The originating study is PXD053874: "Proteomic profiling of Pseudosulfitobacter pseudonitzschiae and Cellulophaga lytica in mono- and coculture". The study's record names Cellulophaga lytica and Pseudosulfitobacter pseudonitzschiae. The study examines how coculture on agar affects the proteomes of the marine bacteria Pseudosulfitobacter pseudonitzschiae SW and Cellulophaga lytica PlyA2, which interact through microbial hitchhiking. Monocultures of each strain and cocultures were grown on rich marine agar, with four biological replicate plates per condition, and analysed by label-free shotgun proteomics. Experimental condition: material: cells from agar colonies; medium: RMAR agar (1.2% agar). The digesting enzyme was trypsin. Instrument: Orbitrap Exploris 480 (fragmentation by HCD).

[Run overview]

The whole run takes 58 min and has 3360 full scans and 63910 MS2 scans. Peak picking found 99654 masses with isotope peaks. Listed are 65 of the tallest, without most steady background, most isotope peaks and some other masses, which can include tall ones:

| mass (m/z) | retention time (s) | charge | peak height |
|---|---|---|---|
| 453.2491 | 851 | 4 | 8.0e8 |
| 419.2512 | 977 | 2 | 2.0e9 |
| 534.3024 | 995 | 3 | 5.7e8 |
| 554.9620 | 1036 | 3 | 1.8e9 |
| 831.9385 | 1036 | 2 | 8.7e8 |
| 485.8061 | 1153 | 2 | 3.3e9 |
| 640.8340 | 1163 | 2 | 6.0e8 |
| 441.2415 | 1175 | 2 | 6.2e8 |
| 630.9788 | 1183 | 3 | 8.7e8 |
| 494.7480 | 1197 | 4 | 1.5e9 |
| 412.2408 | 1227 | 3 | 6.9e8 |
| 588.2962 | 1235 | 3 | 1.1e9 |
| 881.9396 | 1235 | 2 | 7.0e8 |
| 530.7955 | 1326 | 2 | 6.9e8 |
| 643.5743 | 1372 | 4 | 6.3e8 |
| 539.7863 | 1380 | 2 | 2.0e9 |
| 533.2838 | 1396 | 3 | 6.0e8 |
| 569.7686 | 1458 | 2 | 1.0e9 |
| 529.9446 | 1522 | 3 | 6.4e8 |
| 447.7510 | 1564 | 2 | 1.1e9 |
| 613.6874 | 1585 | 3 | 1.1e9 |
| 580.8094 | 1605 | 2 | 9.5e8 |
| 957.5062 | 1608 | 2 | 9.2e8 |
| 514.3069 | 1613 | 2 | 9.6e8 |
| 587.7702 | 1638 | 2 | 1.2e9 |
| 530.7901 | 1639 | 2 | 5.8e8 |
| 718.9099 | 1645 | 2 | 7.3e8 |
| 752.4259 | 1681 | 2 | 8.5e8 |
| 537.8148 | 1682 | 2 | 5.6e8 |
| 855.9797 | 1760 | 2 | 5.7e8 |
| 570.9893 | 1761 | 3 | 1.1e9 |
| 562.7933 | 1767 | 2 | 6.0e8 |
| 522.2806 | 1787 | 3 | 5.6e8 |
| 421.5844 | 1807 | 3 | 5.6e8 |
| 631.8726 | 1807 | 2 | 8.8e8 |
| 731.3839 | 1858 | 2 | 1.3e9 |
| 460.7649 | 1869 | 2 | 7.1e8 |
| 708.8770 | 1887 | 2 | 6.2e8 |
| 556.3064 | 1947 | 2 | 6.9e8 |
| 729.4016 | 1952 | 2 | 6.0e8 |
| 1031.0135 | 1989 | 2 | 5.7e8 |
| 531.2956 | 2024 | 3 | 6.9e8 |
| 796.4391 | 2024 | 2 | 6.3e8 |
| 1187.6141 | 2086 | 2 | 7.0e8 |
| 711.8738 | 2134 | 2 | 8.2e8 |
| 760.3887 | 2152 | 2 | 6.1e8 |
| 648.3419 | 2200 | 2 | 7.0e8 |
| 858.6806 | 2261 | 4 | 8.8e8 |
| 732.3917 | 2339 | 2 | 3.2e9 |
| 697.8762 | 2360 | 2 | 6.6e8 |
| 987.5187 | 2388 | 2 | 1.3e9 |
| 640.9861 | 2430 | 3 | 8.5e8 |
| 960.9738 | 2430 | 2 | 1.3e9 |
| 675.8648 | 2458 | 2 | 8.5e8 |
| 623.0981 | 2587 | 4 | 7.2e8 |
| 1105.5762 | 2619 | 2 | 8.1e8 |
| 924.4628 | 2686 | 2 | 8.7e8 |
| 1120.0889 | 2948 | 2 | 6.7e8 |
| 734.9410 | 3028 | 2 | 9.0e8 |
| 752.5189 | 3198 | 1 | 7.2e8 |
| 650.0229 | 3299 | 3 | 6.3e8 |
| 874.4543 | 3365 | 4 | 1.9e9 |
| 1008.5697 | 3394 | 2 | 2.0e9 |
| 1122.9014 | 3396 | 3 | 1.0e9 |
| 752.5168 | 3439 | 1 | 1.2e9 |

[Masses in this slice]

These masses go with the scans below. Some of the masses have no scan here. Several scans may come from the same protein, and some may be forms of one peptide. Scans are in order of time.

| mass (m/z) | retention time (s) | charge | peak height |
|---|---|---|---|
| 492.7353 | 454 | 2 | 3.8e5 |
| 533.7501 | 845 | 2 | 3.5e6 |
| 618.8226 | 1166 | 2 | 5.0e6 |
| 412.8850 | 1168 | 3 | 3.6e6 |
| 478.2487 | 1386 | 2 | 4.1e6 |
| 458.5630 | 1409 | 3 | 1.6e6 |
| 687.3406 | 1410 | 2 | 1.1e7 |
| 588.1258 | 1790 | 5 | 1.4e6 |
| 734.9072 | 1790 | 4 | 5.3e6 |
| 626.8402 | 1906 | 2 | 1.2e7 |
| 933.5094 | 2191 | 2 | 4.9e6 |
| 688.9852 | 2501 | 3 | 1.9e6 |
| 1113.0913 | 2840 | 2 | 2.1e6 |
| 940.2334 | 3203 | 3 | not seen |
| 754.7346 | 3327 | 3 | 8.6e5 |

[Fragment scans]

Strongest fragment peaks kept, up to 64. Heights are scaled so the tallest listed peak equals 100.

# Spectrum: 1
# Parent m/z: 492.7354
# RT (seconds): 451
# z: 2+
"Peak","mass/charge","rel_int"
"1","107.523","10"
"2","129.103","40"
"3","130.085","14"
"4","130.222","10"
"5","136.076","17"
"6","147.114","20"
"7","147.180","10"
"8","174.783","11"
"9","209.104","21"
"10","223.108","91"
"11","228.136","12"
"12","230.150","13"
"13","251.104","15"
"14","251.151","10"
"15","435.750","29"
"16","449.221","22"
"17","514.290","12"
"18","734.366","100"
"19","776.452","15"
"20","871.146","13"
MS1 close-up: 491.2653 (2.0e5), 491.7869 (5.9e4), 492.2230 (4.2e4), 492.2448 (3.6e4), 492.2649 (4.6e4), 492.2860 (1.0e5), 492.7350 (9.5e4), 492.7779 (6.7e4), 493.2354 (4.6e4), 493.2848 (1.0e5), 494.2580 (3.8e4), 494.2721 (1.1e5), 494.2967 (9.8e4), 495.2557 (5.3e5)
Peptide matches: not identified

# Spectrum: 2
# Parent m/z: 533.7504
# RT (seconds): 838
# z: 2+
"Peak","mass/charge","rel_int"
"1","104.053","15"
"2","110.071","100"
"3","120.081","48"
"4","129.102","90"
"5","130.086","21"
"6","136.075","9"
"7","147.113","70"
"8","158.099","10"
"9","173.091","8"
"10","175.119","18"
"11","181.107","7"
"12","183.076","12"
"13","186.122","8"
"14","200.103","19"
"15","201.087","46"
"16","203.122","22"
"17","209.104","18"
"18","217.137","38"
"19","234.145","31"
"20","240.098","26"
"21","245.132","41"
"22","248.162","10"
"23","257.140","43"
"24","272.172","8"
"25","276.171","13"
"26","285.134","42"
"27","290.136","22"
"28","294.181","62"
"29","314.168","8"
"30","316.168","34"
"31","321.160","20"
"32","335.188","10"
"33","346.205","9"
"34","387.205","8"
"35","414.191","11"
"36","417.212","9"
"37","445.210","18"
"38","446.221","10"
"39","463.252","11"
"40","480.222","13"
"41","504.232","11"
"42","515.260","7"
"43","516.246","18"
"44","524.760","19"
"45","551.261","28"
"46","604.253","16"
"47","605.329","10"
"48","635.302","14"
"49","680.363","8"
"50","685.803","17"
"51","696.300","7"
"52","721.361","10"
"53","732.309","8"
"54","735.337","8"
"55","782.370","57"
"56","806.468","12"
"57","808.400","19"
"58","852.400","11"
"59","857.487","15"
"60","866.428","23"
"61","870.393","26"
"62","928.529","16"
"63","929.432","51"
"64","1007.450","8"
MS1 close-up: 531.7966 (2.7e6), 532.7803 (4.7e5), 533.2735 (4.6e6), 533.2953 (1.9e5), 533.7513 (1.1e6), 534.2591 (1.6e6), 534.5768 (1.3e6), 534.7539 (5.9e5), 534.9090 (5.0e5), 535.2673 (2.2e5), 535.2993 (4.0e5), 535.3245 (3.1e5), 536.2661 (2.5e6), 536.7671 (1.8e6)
Peptide matches:
1. EESGLAMSSR	65%
Source protein: Pantothenate synthetase (panC, F0RES5), if the peptide is right
Annotated peaks: 104.053 -> imm. M | 175.119 -> y1+ | 480.222 -> y4+ | 551.261 -> y5+ | 721.361 -> y7+ | 808.400 -> y8+

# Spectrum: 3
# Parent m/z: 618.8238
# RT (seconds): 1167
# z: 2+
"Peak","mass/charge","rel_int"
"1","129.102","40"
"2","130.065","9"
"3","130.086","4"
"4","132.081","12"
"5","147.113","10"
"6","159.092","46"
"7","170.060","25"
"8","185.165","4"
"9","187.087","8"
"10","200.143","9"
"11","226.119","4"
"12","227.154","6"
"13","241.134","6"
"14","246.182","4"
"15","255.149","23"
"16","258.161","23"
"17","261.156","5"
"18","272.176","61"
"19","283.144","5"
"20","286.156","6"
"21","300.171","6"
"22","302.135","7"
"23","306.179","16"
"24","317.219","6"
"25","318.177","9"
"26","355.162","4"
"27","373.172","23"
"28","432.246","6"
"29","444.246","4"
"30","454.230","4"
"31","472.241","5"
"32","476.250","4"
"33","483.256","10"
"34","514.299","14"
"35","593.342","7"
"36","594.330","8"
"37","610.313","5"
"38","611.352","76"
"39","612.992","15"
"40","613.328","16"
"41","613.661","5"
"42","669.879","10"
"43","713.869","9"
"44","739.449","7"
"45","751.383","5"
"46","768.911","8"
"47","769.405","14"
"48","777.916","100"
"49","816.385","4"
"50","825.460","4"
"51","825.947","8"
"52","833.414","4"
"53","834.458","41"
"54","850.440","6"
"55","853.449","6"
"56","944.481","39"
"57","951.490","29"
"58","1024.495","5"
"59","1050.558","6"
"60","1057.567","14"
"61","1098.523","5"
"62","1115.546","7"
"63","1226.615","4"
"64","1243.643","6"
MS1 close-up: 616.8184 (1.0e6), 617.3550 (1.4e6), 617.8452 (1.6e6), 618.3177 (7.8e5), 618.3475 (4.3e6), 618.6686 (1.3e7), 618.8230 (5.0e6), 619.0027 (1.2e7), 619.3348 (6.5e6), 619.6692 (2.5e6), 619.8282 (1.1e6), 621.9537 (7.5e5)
Peptide matches:
1. WVTAQFDKNK	99%
Source protein: Pantothenate synthetase (panC, F0RES5)
Annotated peaks: 129.102 -> y1-H2O+ | 130.086 -> y1-NH3+ | 147.113 -> y1+ | 159.092 -> imm. W | 258.161 -> a2+ | 261.156 -> y2+ | 286.156 -> b2+ | 476.250 -> y8++ | 610.313 -> precursor-NH3++ | 833.414 -> y7-NH3+ | 850.440 -> y7+ | 951.490 -> y8+ | 1050.558 -> y9+
Likely also present: WISENRDTLKPPVGNK (3+, m/z 618.67): 300.171 -> b2+ | 318.177 -> y3+ | 514.299 -> y5+ | 611.352 -> y6+ | 739.449 -> y7+ | 1115.546 -> b9+ | 1243.643 -> b10+

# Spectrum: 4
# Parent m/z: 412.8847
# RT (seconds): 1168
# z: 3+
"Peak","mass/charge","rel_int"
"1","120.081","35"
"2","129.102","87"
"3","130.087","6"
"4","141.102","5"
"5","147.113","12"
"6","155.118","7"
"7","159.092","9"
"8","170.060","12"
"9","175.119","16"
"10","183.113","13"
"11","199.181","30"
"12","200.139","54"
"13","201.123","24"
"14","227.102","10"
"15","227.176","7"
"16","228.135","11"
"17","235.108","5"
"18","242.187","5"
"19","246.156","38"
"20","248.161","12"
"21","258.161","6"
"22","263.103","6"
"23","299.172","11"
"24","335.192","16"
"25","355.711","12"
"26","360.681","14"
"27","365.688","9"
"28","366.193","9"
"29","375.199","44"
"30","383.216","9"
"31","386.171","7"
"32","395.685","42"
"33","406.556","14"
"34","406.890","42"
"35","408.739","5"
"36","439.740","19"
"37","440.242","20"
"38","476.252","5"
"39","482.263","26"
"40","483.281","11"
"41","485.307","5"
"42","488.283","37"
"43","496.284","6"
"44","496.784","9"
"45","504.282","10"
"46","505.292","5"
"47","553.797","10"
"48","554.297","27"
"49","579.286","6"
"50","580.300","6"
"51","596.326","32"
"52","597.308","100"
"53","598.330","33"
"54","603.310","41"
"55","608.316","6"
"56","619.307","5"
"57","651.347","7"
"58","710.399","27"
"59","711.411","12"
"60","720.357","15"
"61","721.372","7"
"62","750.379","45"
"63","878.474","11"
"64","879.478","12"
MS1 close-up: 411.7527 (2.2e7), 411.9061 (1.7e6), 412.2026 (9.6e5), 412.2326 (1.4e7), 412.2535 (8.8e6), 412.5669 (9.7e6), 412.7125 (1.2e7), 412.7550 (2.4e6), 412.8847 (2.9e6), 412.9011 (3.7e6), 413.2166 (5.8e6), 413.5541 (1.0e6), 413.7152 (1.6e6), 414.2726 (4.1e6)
Peptide matches:
1. WVTAQFDKNK	90%
Source protein: Pantothenate synthetase (panC, F0RES5)
Annotated peaks: 120.081 -> imm. F | 129.102 -> y1-H2O+ | 130.087 -> y1-NH3+ | 147.113 -> y1+ | 159.092 -> imm. W | 258.161 -> a2+ | 476.252 -> y8++ | 504.282 -> y4+ | 651.347 -> y5+

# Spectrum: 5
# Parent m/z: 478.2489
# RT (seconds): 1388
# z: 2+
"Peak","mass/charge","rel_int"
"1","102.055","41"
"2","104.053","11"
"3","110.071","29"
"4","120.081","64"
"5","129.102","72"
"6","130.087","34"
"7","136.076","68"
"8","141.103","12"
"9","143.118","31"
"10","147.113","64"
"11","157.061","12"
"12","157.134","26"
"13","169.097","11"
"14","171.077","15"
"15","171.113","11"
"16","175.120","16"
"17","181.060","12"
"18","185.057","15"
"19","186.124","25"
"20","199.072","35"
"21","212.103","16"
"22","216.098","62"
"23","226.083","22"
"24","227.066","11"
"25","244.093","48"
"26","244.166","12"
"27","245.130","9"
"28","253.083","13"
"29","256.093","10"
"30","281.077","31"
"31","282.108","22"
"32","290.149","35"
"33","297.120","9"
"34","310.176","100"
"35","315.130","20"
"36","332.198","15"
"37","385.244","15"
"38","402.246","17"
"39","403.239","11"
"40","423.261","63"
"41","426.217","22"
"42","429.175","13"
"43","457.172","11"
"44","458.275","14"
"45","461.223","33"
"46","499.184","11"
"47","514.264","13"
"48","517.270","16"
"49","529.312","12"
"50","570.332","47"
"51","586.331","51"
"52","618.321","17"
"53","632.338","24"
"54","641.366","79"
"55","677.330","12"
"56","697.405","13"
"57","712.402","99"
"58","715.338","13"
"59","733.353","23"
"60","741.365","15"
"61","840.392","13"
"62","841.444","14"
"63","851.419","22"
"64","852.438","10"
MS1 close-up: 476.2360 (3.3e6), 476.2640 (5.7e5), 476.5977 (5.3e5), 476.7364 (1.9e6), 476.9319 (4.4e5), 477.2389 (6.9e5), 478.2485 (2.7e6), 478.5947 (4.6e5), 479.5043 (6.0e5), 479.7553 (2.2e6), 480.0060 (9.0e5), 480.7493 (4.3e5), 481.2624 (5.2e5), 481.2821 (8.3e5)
Peptide matches:
1. NEAAFIYK	99%
Source protein: Pantothenate synthetase (panC, F0RES5)
Annotated peaks: 102.055 -> imm. E | 120.081 -> imm. F | 129.102 -> y1-H2O+ | 130.087 -> y1-NH3+ | 136.076 -> imm. Y | 147.113 -> y1+ | 216.098 -> a2+ | 226.083 -> b2-H2O+ | 227.066 -> b2-NH3+ | 244.093 -> b2+ | 290.149 -> internal AAF | 297.120 -> b3-H2O+ | 310.176 -> y2+ | 315.130 -> b3+ | 332.198 -> internal AFI | 423.261 -> y3+ | 570.332 -> y4+ | 641.366 -> y5+ | 712.402 -> y6+ | 841.444 -> y7+

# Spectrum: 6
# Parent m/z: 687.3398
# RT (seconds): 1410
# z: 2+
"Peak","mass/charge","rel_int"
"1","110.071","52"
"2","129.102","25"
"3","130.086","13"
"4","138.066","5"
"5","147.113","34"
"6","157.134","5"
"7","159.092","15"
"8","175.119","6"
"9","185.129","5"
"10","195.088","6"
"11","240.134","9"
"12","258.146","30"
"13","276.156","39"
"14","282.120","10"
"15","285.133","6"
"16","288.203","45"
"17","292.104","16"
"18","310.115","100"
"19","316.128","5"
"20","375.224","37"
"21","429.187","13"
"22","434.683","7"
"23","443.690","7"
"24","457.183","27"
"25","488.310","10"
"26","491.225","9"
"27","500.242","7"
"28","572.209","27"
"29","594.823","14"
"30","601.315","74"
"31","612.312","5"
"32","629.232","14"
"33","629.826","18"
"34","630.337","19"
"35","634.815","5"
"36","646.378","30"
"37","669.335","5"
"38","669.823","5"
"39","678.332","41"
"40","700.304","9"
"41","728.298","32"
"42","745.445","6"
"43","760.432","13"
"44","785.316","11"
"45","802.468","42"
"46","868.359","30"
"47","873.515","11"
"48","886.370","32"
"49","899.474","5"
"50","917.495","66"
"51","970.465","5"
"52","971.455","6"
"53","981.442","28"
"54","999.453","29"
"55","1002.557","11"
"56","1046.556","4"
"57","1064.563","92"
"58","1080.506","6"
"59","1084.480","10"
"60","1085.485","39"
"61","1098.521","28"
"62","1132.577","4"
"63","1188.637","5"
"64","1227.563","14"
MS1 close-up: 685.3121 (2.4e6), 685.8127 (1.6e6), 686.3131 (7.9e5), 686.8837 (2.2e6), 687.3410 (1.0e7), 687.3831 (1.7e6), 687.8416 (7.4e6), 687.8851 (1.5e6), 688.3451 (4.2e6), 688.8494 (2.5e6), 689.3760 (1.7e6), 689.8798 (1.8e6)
Peptide matches:
1. DGHFDGVGTIVEK	99%
Source protein: Pantothenate synthetase (panC, F0RES5)
Annotated peaks: 110.071 -> imm. H | 129.102 -> y1-H2O+ | 130.086 -> y1-NH3+ | 147.113 -> y1+ | 195.088 -> internal GH | 258.146 -> y2-H2O+ | 276.156 -> y2+ | 282.120 -> a3+ | 285.133 -> internal HF | 292.104 -> b3-H2O+ | 310.115 -> b3+ | 375.224 -> y3+ | 429.187 -> a4+ | 434.683 -> b9-H2O++ | 443.690 -> b9++ | 457.183 -> b4+ | 488.310 -> y4+ | 491.225 -> b10-H2O++ | 572.209 -> b5+ | 601.315 -> y11++ | 629.232 -> b6+ | 629.826 -> y12++ | 646.378 -> y6+ | 678.332 -> precursor-H2O++ | 700.304 -> a7+ | 728.298 -> b7+ | 745.445 -> y7+ | 785.316 -> b8+ | 802.468 -> y8+ | 868.359 -> b9-H2O+ | 886.370 -> b9+ | 917.495 -> y9+ | 971.455 -> a10+ | 981.442 -> b10-H2O+ | 999.453 -> b10+ | 1046.556 -> y10-H2O+ | 1064.563 -> y10+ | 1080.506 -> b11-H2O+ | 1098.521 -> b11+ | 1227.563 -> b12+

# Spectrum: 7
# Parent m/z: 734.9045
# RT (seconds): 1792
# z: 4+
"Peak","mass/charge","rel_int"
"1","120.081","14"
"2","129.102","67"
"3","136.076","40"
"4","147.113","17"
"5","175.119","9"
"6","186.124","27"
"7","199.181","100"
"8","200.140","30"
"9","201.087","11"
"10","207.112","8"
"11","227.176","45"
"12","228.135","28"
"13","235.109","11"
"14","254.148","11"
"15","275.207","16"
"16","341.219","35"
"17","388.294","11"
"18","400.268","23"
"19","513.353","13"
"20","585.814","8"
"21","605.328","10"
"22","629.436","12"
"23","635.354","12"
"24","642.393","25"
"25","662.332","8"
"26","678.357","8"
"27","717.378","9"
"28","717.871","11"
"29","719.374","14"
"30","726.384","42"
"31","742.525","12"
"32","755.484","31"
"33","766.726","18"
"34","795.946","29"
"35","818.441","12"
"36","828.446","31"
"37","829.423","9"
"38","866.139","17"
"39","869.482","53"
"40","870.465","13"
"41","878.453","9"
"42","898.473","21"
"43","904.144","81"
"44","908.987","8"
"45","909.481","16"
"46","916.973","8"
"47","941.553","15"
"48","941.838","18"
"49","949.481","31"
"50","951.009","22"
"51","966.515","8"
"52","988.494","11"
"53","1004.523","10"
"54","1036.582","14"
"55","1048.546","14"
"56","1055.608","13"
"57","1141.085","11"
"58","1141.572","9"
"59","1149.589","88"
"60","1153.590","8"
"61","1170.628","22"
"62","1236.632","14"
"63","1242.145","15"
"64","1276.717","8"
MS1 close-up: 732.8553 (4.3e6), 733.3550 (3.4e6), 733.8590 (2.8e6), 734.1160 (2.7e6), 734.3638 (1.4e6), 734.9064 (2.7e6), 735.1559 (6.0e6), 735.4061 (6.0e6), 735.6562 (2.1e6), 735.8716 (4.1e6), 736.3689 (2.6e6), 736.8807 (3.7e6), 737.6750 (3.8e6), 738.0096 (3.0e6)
Peptide matches:
1. LLNIGKPDNAYFGEKDYQQLQIIKK	99%
Source protein: Pantothenate synthetase (panC, F0RES5)
Annotated peaks: 120.081 -> imm. F | 129.102 -> y1-H2O+ | 136.076 -> imm. Y | 147.113 -> y1+ | 186.124 -> internal GK | 199.181 -> a2+ | 200.140 -> internal LN-CO | 207.112 -> internal AY-CO | 227.176 -> b2+ | 228.135 -> internal LN | 235.109 -> internal AY | 275.207 -> y2+ | 341.219 -> b3+ | 388.294 -> y3+ | 629.436 -> y5+ | 678.357 -> y23++++ | 742.525 -> y6+ | 766.726 -> y19+++ | 795.946 -> y13++ | 828.446 -> y21+++ | 866.139 -> y22+++ | 869.482 -> y14++ | 904.144 -> y23+++ | 941.838 -> y24+++ | 951.009 -> y15++ | 1036.582 -> b10+ | 1141.085 -> y19-NH3++ | 1149.589 -> y19++ | 1242.145 -> y21++ | 1276.717 -> y10+

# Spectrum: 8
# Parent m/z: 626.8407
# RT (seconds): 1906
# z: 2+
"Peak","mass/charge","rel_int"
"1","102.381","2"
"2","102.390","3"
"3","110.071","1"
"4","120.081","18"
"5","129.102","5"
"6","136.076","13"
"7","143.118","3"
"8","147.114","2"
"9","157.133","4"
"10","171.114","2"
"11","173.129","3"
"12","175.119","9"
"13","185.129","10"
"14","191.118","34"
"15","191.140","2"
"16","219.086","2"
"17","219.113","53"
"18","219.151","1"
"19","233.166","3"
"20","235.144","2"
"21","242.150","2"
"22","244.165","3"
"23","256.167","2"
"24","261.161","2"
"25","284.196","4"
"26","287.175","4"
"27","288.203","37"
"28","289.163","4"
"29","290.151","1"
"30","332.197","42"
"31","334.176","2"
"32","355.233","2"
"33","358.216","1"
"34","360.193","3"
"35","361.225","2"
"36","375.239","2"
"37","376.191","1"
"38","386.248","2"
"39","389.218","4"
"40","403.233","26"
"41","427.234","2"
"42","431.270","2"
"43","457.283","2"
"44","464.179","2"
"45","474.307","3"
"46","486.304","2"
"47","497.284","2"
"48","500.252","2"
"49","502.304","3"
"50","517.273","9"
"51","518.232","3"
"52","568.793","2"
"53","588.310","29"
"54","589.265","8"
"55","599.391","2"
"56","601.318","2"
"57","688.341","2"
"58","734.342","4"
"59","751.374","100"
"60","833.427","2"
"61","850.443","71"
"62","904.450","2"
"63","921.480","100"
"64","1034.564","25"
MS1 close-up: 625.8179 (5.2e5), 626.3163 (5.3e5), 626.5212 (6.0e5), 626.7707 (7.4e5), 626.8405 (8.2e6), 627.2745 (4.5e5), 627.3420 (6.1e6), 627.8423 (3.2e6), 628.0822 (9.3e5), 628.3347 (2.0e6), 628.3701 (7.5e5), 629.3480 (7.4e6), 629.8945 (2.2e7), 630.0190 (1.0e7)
Peptide matches:
1. AFIAVYANDIR	99%
Source protein: Pantothenate synthetase (panC, F0RES5)
Annotated peaks: 120.081 -> imm. F | 136.076 -> imm. Y | 143.118 -> internal AV-CO | 157.133 -> internal IA-CO | 171.114 -> internal AV | 175.119 -> y1+ | 185.129 -> internal IA | 191.118 -> a2+ | 219.113 -> b2+ | 233.166 -> internal FI-CO | 261.161 -> internal FI | 284.196 -> internal IAV | 288.203 -> y2+ | 332.197 -> b3+ | 334.176 -> internal AVY | 375.239 -> a4+ | 376.191 -> y6++ | 403.233 -> b4+ | 464.179 -> internal YAND | 474.307 -> a5+ | 500.252 -> y4-NH3+ | 502.304 -> b5+ | 517.273 -> y4+ | 588.310 -> y5+ | 734.342 -> y6-NH3+ | 751.374 -> y6+ | 833.427 -> b8-NH3+ | 850.443 -> b8+ | 904.450 -> y8-NH3+ | 921.480 -> y8+ | 1034.564 -> y9+

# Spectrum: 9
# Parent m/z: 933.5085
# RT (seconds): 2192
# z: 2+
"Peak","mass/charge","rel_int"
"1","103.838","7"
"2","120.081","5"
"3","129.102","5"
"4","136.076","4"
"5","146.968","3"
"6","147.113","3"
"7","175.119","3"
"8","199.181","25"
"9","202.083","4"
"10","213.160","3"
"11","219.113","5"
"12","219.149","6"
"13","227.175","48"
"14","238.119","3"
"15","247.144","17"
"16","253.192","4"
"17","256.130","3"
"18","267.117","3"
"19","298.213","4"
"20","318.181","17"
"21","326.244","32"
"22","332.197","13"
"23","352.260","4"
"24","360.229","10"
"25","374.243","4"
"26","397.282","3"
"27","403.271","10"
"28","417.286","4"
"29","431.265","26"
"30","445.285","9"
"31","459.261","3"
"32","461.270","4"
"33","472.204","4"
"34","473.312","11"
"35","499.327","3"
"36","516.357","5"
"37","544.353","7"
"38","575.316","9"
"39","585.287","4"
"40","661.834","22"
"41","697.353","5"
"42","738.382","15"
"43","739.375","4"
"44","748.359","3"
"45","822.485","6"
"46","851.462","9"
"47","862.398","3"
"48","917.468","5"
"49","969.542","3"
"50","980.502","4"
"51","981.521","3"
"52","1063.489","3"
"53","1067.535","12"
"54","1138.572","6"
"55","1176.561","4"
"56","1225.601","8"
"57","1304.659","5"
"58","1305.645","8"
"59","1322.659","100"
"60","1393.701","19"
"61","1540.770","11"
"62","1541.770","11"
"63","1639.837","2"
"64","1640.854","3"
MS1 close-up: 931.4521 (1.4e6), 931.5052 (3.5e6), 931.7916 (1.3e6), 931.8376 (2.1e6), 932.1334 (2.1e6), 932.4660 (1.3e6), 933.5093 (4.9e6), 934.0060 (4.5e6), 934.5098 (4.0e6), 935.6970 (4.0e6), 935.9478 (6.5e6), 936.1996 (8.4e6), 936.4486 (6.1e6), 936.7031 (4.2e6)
Peptide matches:
1. IIVFAPSASEIYNSNIK	99%
Source protein: Pantothenate synthetase (panC, F0RES5)
Annotated peaks: 120.081 -> imm. F | 129.102 -> y1-H2O+ | 136.076 -> imm. Y | 147.113 -> y1+ | 199.181 -> a2+ | 202.083 -> internal NS | 213.160 -> internal IV | 219.113 -> internal FA | 219.149 -> internal VF-CO | 227.175 -> b2+ | 238.119 -> internal APS-H2O | 247.144 -> internal VF | 256.130 -> internal APS | 318.181 -> internal VFA | 326.244 -> b3+ | 360.229 -> internal IVF | 374.243 -> y3+ | 431.265 -> internal IVFA | 461.270 -> y4+ | 472.204 -> internal PSASE | 473.312 -> b4+ | 516.357 -> a5+ | 544.353 -> b5+ | 575.316 -> y5+ | 585.287 -> internal PSASEI | 661.834 -> y12++ | 697.353 -> y13++ | 738.382 -> y6+ | 851.462 -> y7+ | 980.502 -> y8+ | 1067.535 -> y9+ | 1138.572 -> y10+ | 1225.601 -> y11+ | 1304.659 -> y12-H2O+ | 1305.645 -> y12-NH3+ | 1322.659 -> y12+ | 1393.701 -> y13+ | 1540.770 -> y14+ | 1541.770 -> y14+ 13C | 1639.837 -> y15+ | 1640.854 -> y15+ 13C

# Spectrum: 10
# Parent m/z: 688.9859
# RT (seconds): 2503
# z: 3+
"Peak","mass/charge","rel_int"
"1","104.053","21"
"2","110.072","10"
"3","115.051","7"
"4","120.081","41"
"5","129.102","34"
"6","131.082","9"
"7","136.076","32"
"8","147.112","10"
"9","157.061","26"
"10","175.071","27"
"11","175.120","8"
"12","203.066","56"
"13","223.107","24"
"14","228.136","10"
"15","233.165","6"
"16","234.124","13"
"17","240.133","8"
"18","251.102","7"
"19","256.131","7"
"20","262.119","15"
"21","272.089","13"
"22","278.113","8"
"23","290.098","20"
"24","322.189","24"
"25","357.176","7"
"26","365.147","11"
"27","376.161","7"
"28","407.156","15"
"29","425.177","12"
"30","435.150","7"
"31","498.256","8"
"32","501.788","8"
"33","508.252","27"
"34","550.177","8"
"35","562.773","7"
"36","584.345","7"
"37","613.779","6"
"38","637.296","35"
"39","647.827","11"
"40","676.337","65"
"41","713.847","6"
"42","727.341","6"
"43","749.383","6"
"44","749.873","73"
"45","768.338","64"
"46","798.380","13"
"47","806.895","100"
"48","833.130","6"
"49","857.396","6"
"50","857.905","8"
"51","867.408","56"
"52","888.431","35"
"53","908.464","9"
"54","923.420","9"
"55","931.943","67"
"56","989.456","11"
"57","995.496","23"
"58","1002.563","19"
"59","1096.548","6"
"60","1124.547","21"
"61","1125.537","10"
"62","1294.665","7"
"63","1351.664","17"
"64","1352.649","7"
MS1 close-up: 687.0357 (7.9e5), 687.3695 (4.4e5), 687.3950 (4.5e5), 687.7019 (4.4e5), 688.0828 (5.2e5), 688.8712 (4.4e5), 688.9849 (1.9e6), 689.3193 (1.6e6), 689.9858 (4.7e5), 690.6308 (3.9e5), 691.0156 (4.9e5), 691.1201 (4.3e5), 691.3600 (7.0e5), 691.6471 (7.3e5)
Peptide matches:
1. SDSYNFGGLEKVMEGEFR	99%
Source protein: Pantothenate synthetase (panC, F0RES5)
Annotated peaks: 104.053 -> imm. M | 115.051 -> internal GG | 120.081 -> imm. F | 136.076 -> imm. Y | 175.071 -> a2+ | 175.120 -> y1+ | 203.066 -> b2+ | 223.107 -> internal SY-CO | 228.136 -> internal GGL | 234.124 -> internal NF-CO | 251.102 -> internal SY | 262.119 -> internal NF | 272.089 -> b3-H2O+ | 278.113 -> internal YN | 290.098 -> b3+ | 322.189 -> y2+ | 357.176 -> internal GGLE | 365.147 -> internal SYN | 376.161 -> y6-NH3++ | 435.150 -> b4-H2O+ | 498.256 -> y8++ | 508.252 -> y4+ | 550.177 -> b5-NH3+ | 562.773 -> y9++ | 637.296 -> y5+ | 647.827 -> y11++ | 676.337 -> y12++ | 749.873 -> y13++ | 768.338 -> y6+ | 798.380 -> y14-NH3++ | 806.895 -> y14++ | 867.408 -> y7+ | 888.431 -> y15++ | 923.420 -> y16-NH3++ | 931.943 -> y16++ | 989.456 -> y17++ | 995.496 -> y8+ | 1124.547 -> y9+ | 1294.665 -> y11+ | 1351.664 -> y12+

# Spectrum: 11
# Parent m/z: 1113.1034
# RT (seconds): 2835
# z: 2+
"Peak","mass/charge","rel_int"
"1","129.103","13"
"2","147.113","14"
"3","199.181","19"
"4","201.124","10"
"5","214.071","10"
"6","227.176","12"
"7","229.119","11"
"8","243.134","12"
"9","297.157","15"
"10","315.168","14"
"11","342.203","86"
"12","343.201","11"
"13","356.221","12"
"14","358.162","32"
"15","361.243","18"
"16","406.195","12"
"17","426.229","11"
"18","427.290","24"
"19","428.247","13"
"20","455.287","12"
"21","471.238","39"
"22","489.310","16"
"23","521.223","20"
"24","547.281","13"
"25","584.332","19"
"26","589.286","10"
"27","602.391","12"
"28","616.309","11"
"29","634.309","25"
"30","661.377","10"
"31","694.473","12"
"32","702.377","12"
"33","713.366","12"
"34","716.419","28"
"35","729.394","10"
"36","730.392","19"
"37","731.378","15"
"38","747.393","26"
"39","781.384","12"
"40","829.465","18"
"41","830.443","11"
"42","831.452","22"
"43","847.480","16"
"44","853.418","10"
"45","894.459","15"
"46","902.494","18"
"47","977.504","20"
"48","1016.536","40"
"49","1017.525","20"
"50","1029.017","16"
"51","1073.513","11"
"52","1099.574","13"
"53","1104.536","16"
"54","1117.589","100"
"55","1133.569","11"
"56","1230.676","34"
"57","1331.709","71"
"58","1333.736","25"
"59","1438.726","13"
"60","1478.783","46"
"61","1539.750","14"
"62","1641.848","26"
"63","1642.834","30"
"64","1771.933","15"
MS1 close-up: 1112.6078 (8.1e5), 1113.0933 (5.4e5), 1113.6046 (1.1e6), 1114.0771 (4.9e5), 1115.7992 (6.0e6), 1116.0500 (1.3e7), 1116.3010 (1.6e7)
Peptide matches:
1. LLDLEYFTITNADNLQTIK	90%
Source protein: Pantothenate synthetase (panC, F0RES5)
Annotated peaks: 129.103 -> y1-H2O+ | 147.113 -> y1+ | 199.181 -> a2+ | 201.124 -> internal LD-CO | 227.176 -> b2+ | 229.119 -> internal LD | 243.134 -> internal LE | 342.203 -> b3+ | 358.162 -> internal DLE | 361.243 -> y3+ | 406.195 -> internal LEY | 427.290 -> a4+ | 455.287 -> b4+ | 489.310 -> y4+ | 521.223 -> internal DLEY | 584.332 -> b5+ | 602.391 -> y5+ | 716.419 -> y6+ | 729.394 -> b6-H2O+ | 731.378 -> y13-NH3++ | 747.393 -> b6+ | 831.452 -> y7+ | 894.459 -> b7+ | 902.494 -> y8+ | 977.504 -> b8-H2O+ | 1016.536 -> y9+ | 1099.574 -> y10-H2O+ | 1117.589 -> y10+ | 1230.676 -> y11+ | 1331.709 -> y12+ | 1478.783 -> y13+ | 1641.848 -> y14+

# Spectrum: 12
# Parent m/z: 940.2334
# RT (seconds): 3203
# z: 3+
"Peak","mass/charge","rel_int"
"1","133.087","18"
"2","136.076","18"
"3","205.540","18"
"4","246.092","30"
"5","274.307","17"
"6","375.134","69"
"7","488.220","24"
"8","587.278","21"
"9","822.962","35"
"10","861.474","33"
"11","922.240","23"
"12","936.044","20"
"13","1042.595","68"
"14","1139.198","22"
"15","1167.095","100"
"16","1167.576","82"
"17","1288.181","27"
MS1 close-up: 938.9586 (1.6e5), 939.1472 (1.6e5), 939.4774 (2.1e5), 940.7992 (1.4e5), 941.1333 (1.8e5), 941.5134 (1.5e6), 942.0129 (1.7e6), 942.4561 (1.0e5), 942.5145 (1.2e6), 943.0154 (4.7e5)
Peptide matches: unassigned

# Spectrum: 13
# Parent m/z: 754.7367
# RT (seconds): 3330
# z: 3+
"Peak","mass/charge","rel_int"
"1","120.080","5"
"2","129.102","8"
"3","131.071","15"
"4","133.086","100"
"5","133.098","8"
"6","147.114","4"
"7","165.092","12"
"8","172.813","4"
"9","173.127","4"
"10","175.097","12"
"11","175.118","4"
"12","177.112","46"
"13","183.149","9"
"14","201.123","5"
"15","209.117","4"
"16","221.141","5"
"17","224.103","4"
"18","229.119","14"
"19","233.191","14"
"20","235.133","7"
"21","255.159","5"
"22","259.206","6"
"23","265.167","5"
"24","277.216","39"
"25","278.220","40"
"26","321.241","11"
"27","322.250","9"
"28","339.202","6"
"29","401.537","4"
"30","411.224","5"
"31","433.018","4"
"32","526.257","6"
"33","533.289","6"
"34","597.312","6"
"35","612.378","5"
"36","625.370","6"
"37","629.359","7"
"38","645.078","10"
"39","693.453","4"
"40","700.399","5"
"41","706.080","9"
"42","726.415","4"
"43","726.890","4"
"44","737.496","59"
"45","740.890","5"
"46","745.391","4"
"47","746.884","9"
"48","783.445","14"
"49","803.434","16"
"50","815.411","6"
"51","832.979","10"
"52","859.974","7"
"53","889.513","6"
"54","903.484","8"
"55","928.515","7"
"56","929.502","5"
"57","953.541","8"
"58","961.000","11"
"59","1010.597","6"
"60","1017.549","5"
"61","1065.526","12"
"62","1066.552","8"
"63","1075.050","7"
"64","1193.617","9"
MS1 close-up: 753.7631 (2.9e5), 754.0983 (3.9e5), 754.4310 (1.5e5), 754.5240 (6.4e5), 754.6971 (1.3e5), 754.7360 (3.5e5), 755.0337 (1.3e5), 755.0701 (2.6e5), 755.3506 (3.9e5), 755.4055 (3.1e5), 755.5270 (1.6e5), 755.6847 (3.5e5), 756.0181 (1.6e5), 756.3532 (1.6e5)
Peptide matches:
1. LDLDSIIAEVKAQYEDIAQK	99%
Source protein: Keratin, type II cytoskeletal 1 (KRT1, P04264, Homo sapiens) (or a close relative), a common contaminant
Annotated peaks: 129.102 -> y1-H2O+ | 147.114 -> y1+ | 165.092 -> y3-NH3++ | 201.123 -> a2+ | 229.119 -> b2+ | 526.257 -> b5-H2O+ | 597.312 -> y10++ | 746.884 -> y13++ | 803.434 -> y14++ | 859.974 -> y15++ | 903.484 -> y16++ | 961.000 -> y17++ | 1017.549 -> y18++ | 1065.526 -> y9+ | 1066.552 -> y19-NH3++ | 1075.050 -> y19++ | 1193.617 -> y10+

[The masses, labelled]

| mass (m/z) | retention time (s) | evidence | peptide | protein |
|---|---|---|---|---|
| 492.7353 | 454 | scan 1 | unknown | - |
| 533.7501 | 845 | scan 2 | EESGLAMSSR (uncertain) | panC, if the peptide is right |
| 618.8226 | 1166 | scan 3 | WVTAQFDKNK | panC |
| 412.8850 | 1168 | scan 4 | WVTAQFDKNK | panC |
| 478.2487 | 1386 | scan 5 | NEAAFIYK | panC |
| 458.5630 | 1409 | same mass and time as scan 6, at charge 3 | DGHFDGVGTIVEK | panC |
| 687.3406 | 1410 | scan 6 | DGHFDGVGTIVEK | panC |
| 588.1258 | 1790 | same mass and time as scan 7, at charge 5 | LLNIGKPDNAYFGEKDYQQLQIIKK | panC |
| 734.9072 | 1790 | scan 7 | LLNIGKPDNAYFGEKDYQQLQIIKK | panC |
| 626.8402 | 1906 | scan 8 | AFIAVYANDIR | panC |
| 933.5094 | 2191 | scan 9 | IIVFAPSASEIYNSNIK | panC |
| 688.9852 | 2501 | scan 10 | SDSYNFGGLEKVMEGEFR | panC |
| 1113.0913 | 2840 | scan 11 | LLDLEYFTITNADNLQTIK | panC |
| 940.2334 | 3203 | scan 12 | unknown | - |
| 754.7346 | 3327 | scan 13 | LDLDSIIAEVKAQYEDIAQK | KRT1 of Homo sapiens (or a close relative), a contaminant |

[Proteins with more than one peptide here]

- Scans 3, 4, 5, 6, 7, 8, 9, 10 and 11: 8 peptides of Pantothenate synthetase (panC, F0RES5). These scans cover residues 88-160, 198-205, 225-253 and 263-273 of its 281 residues. Scan 2 may belong here too.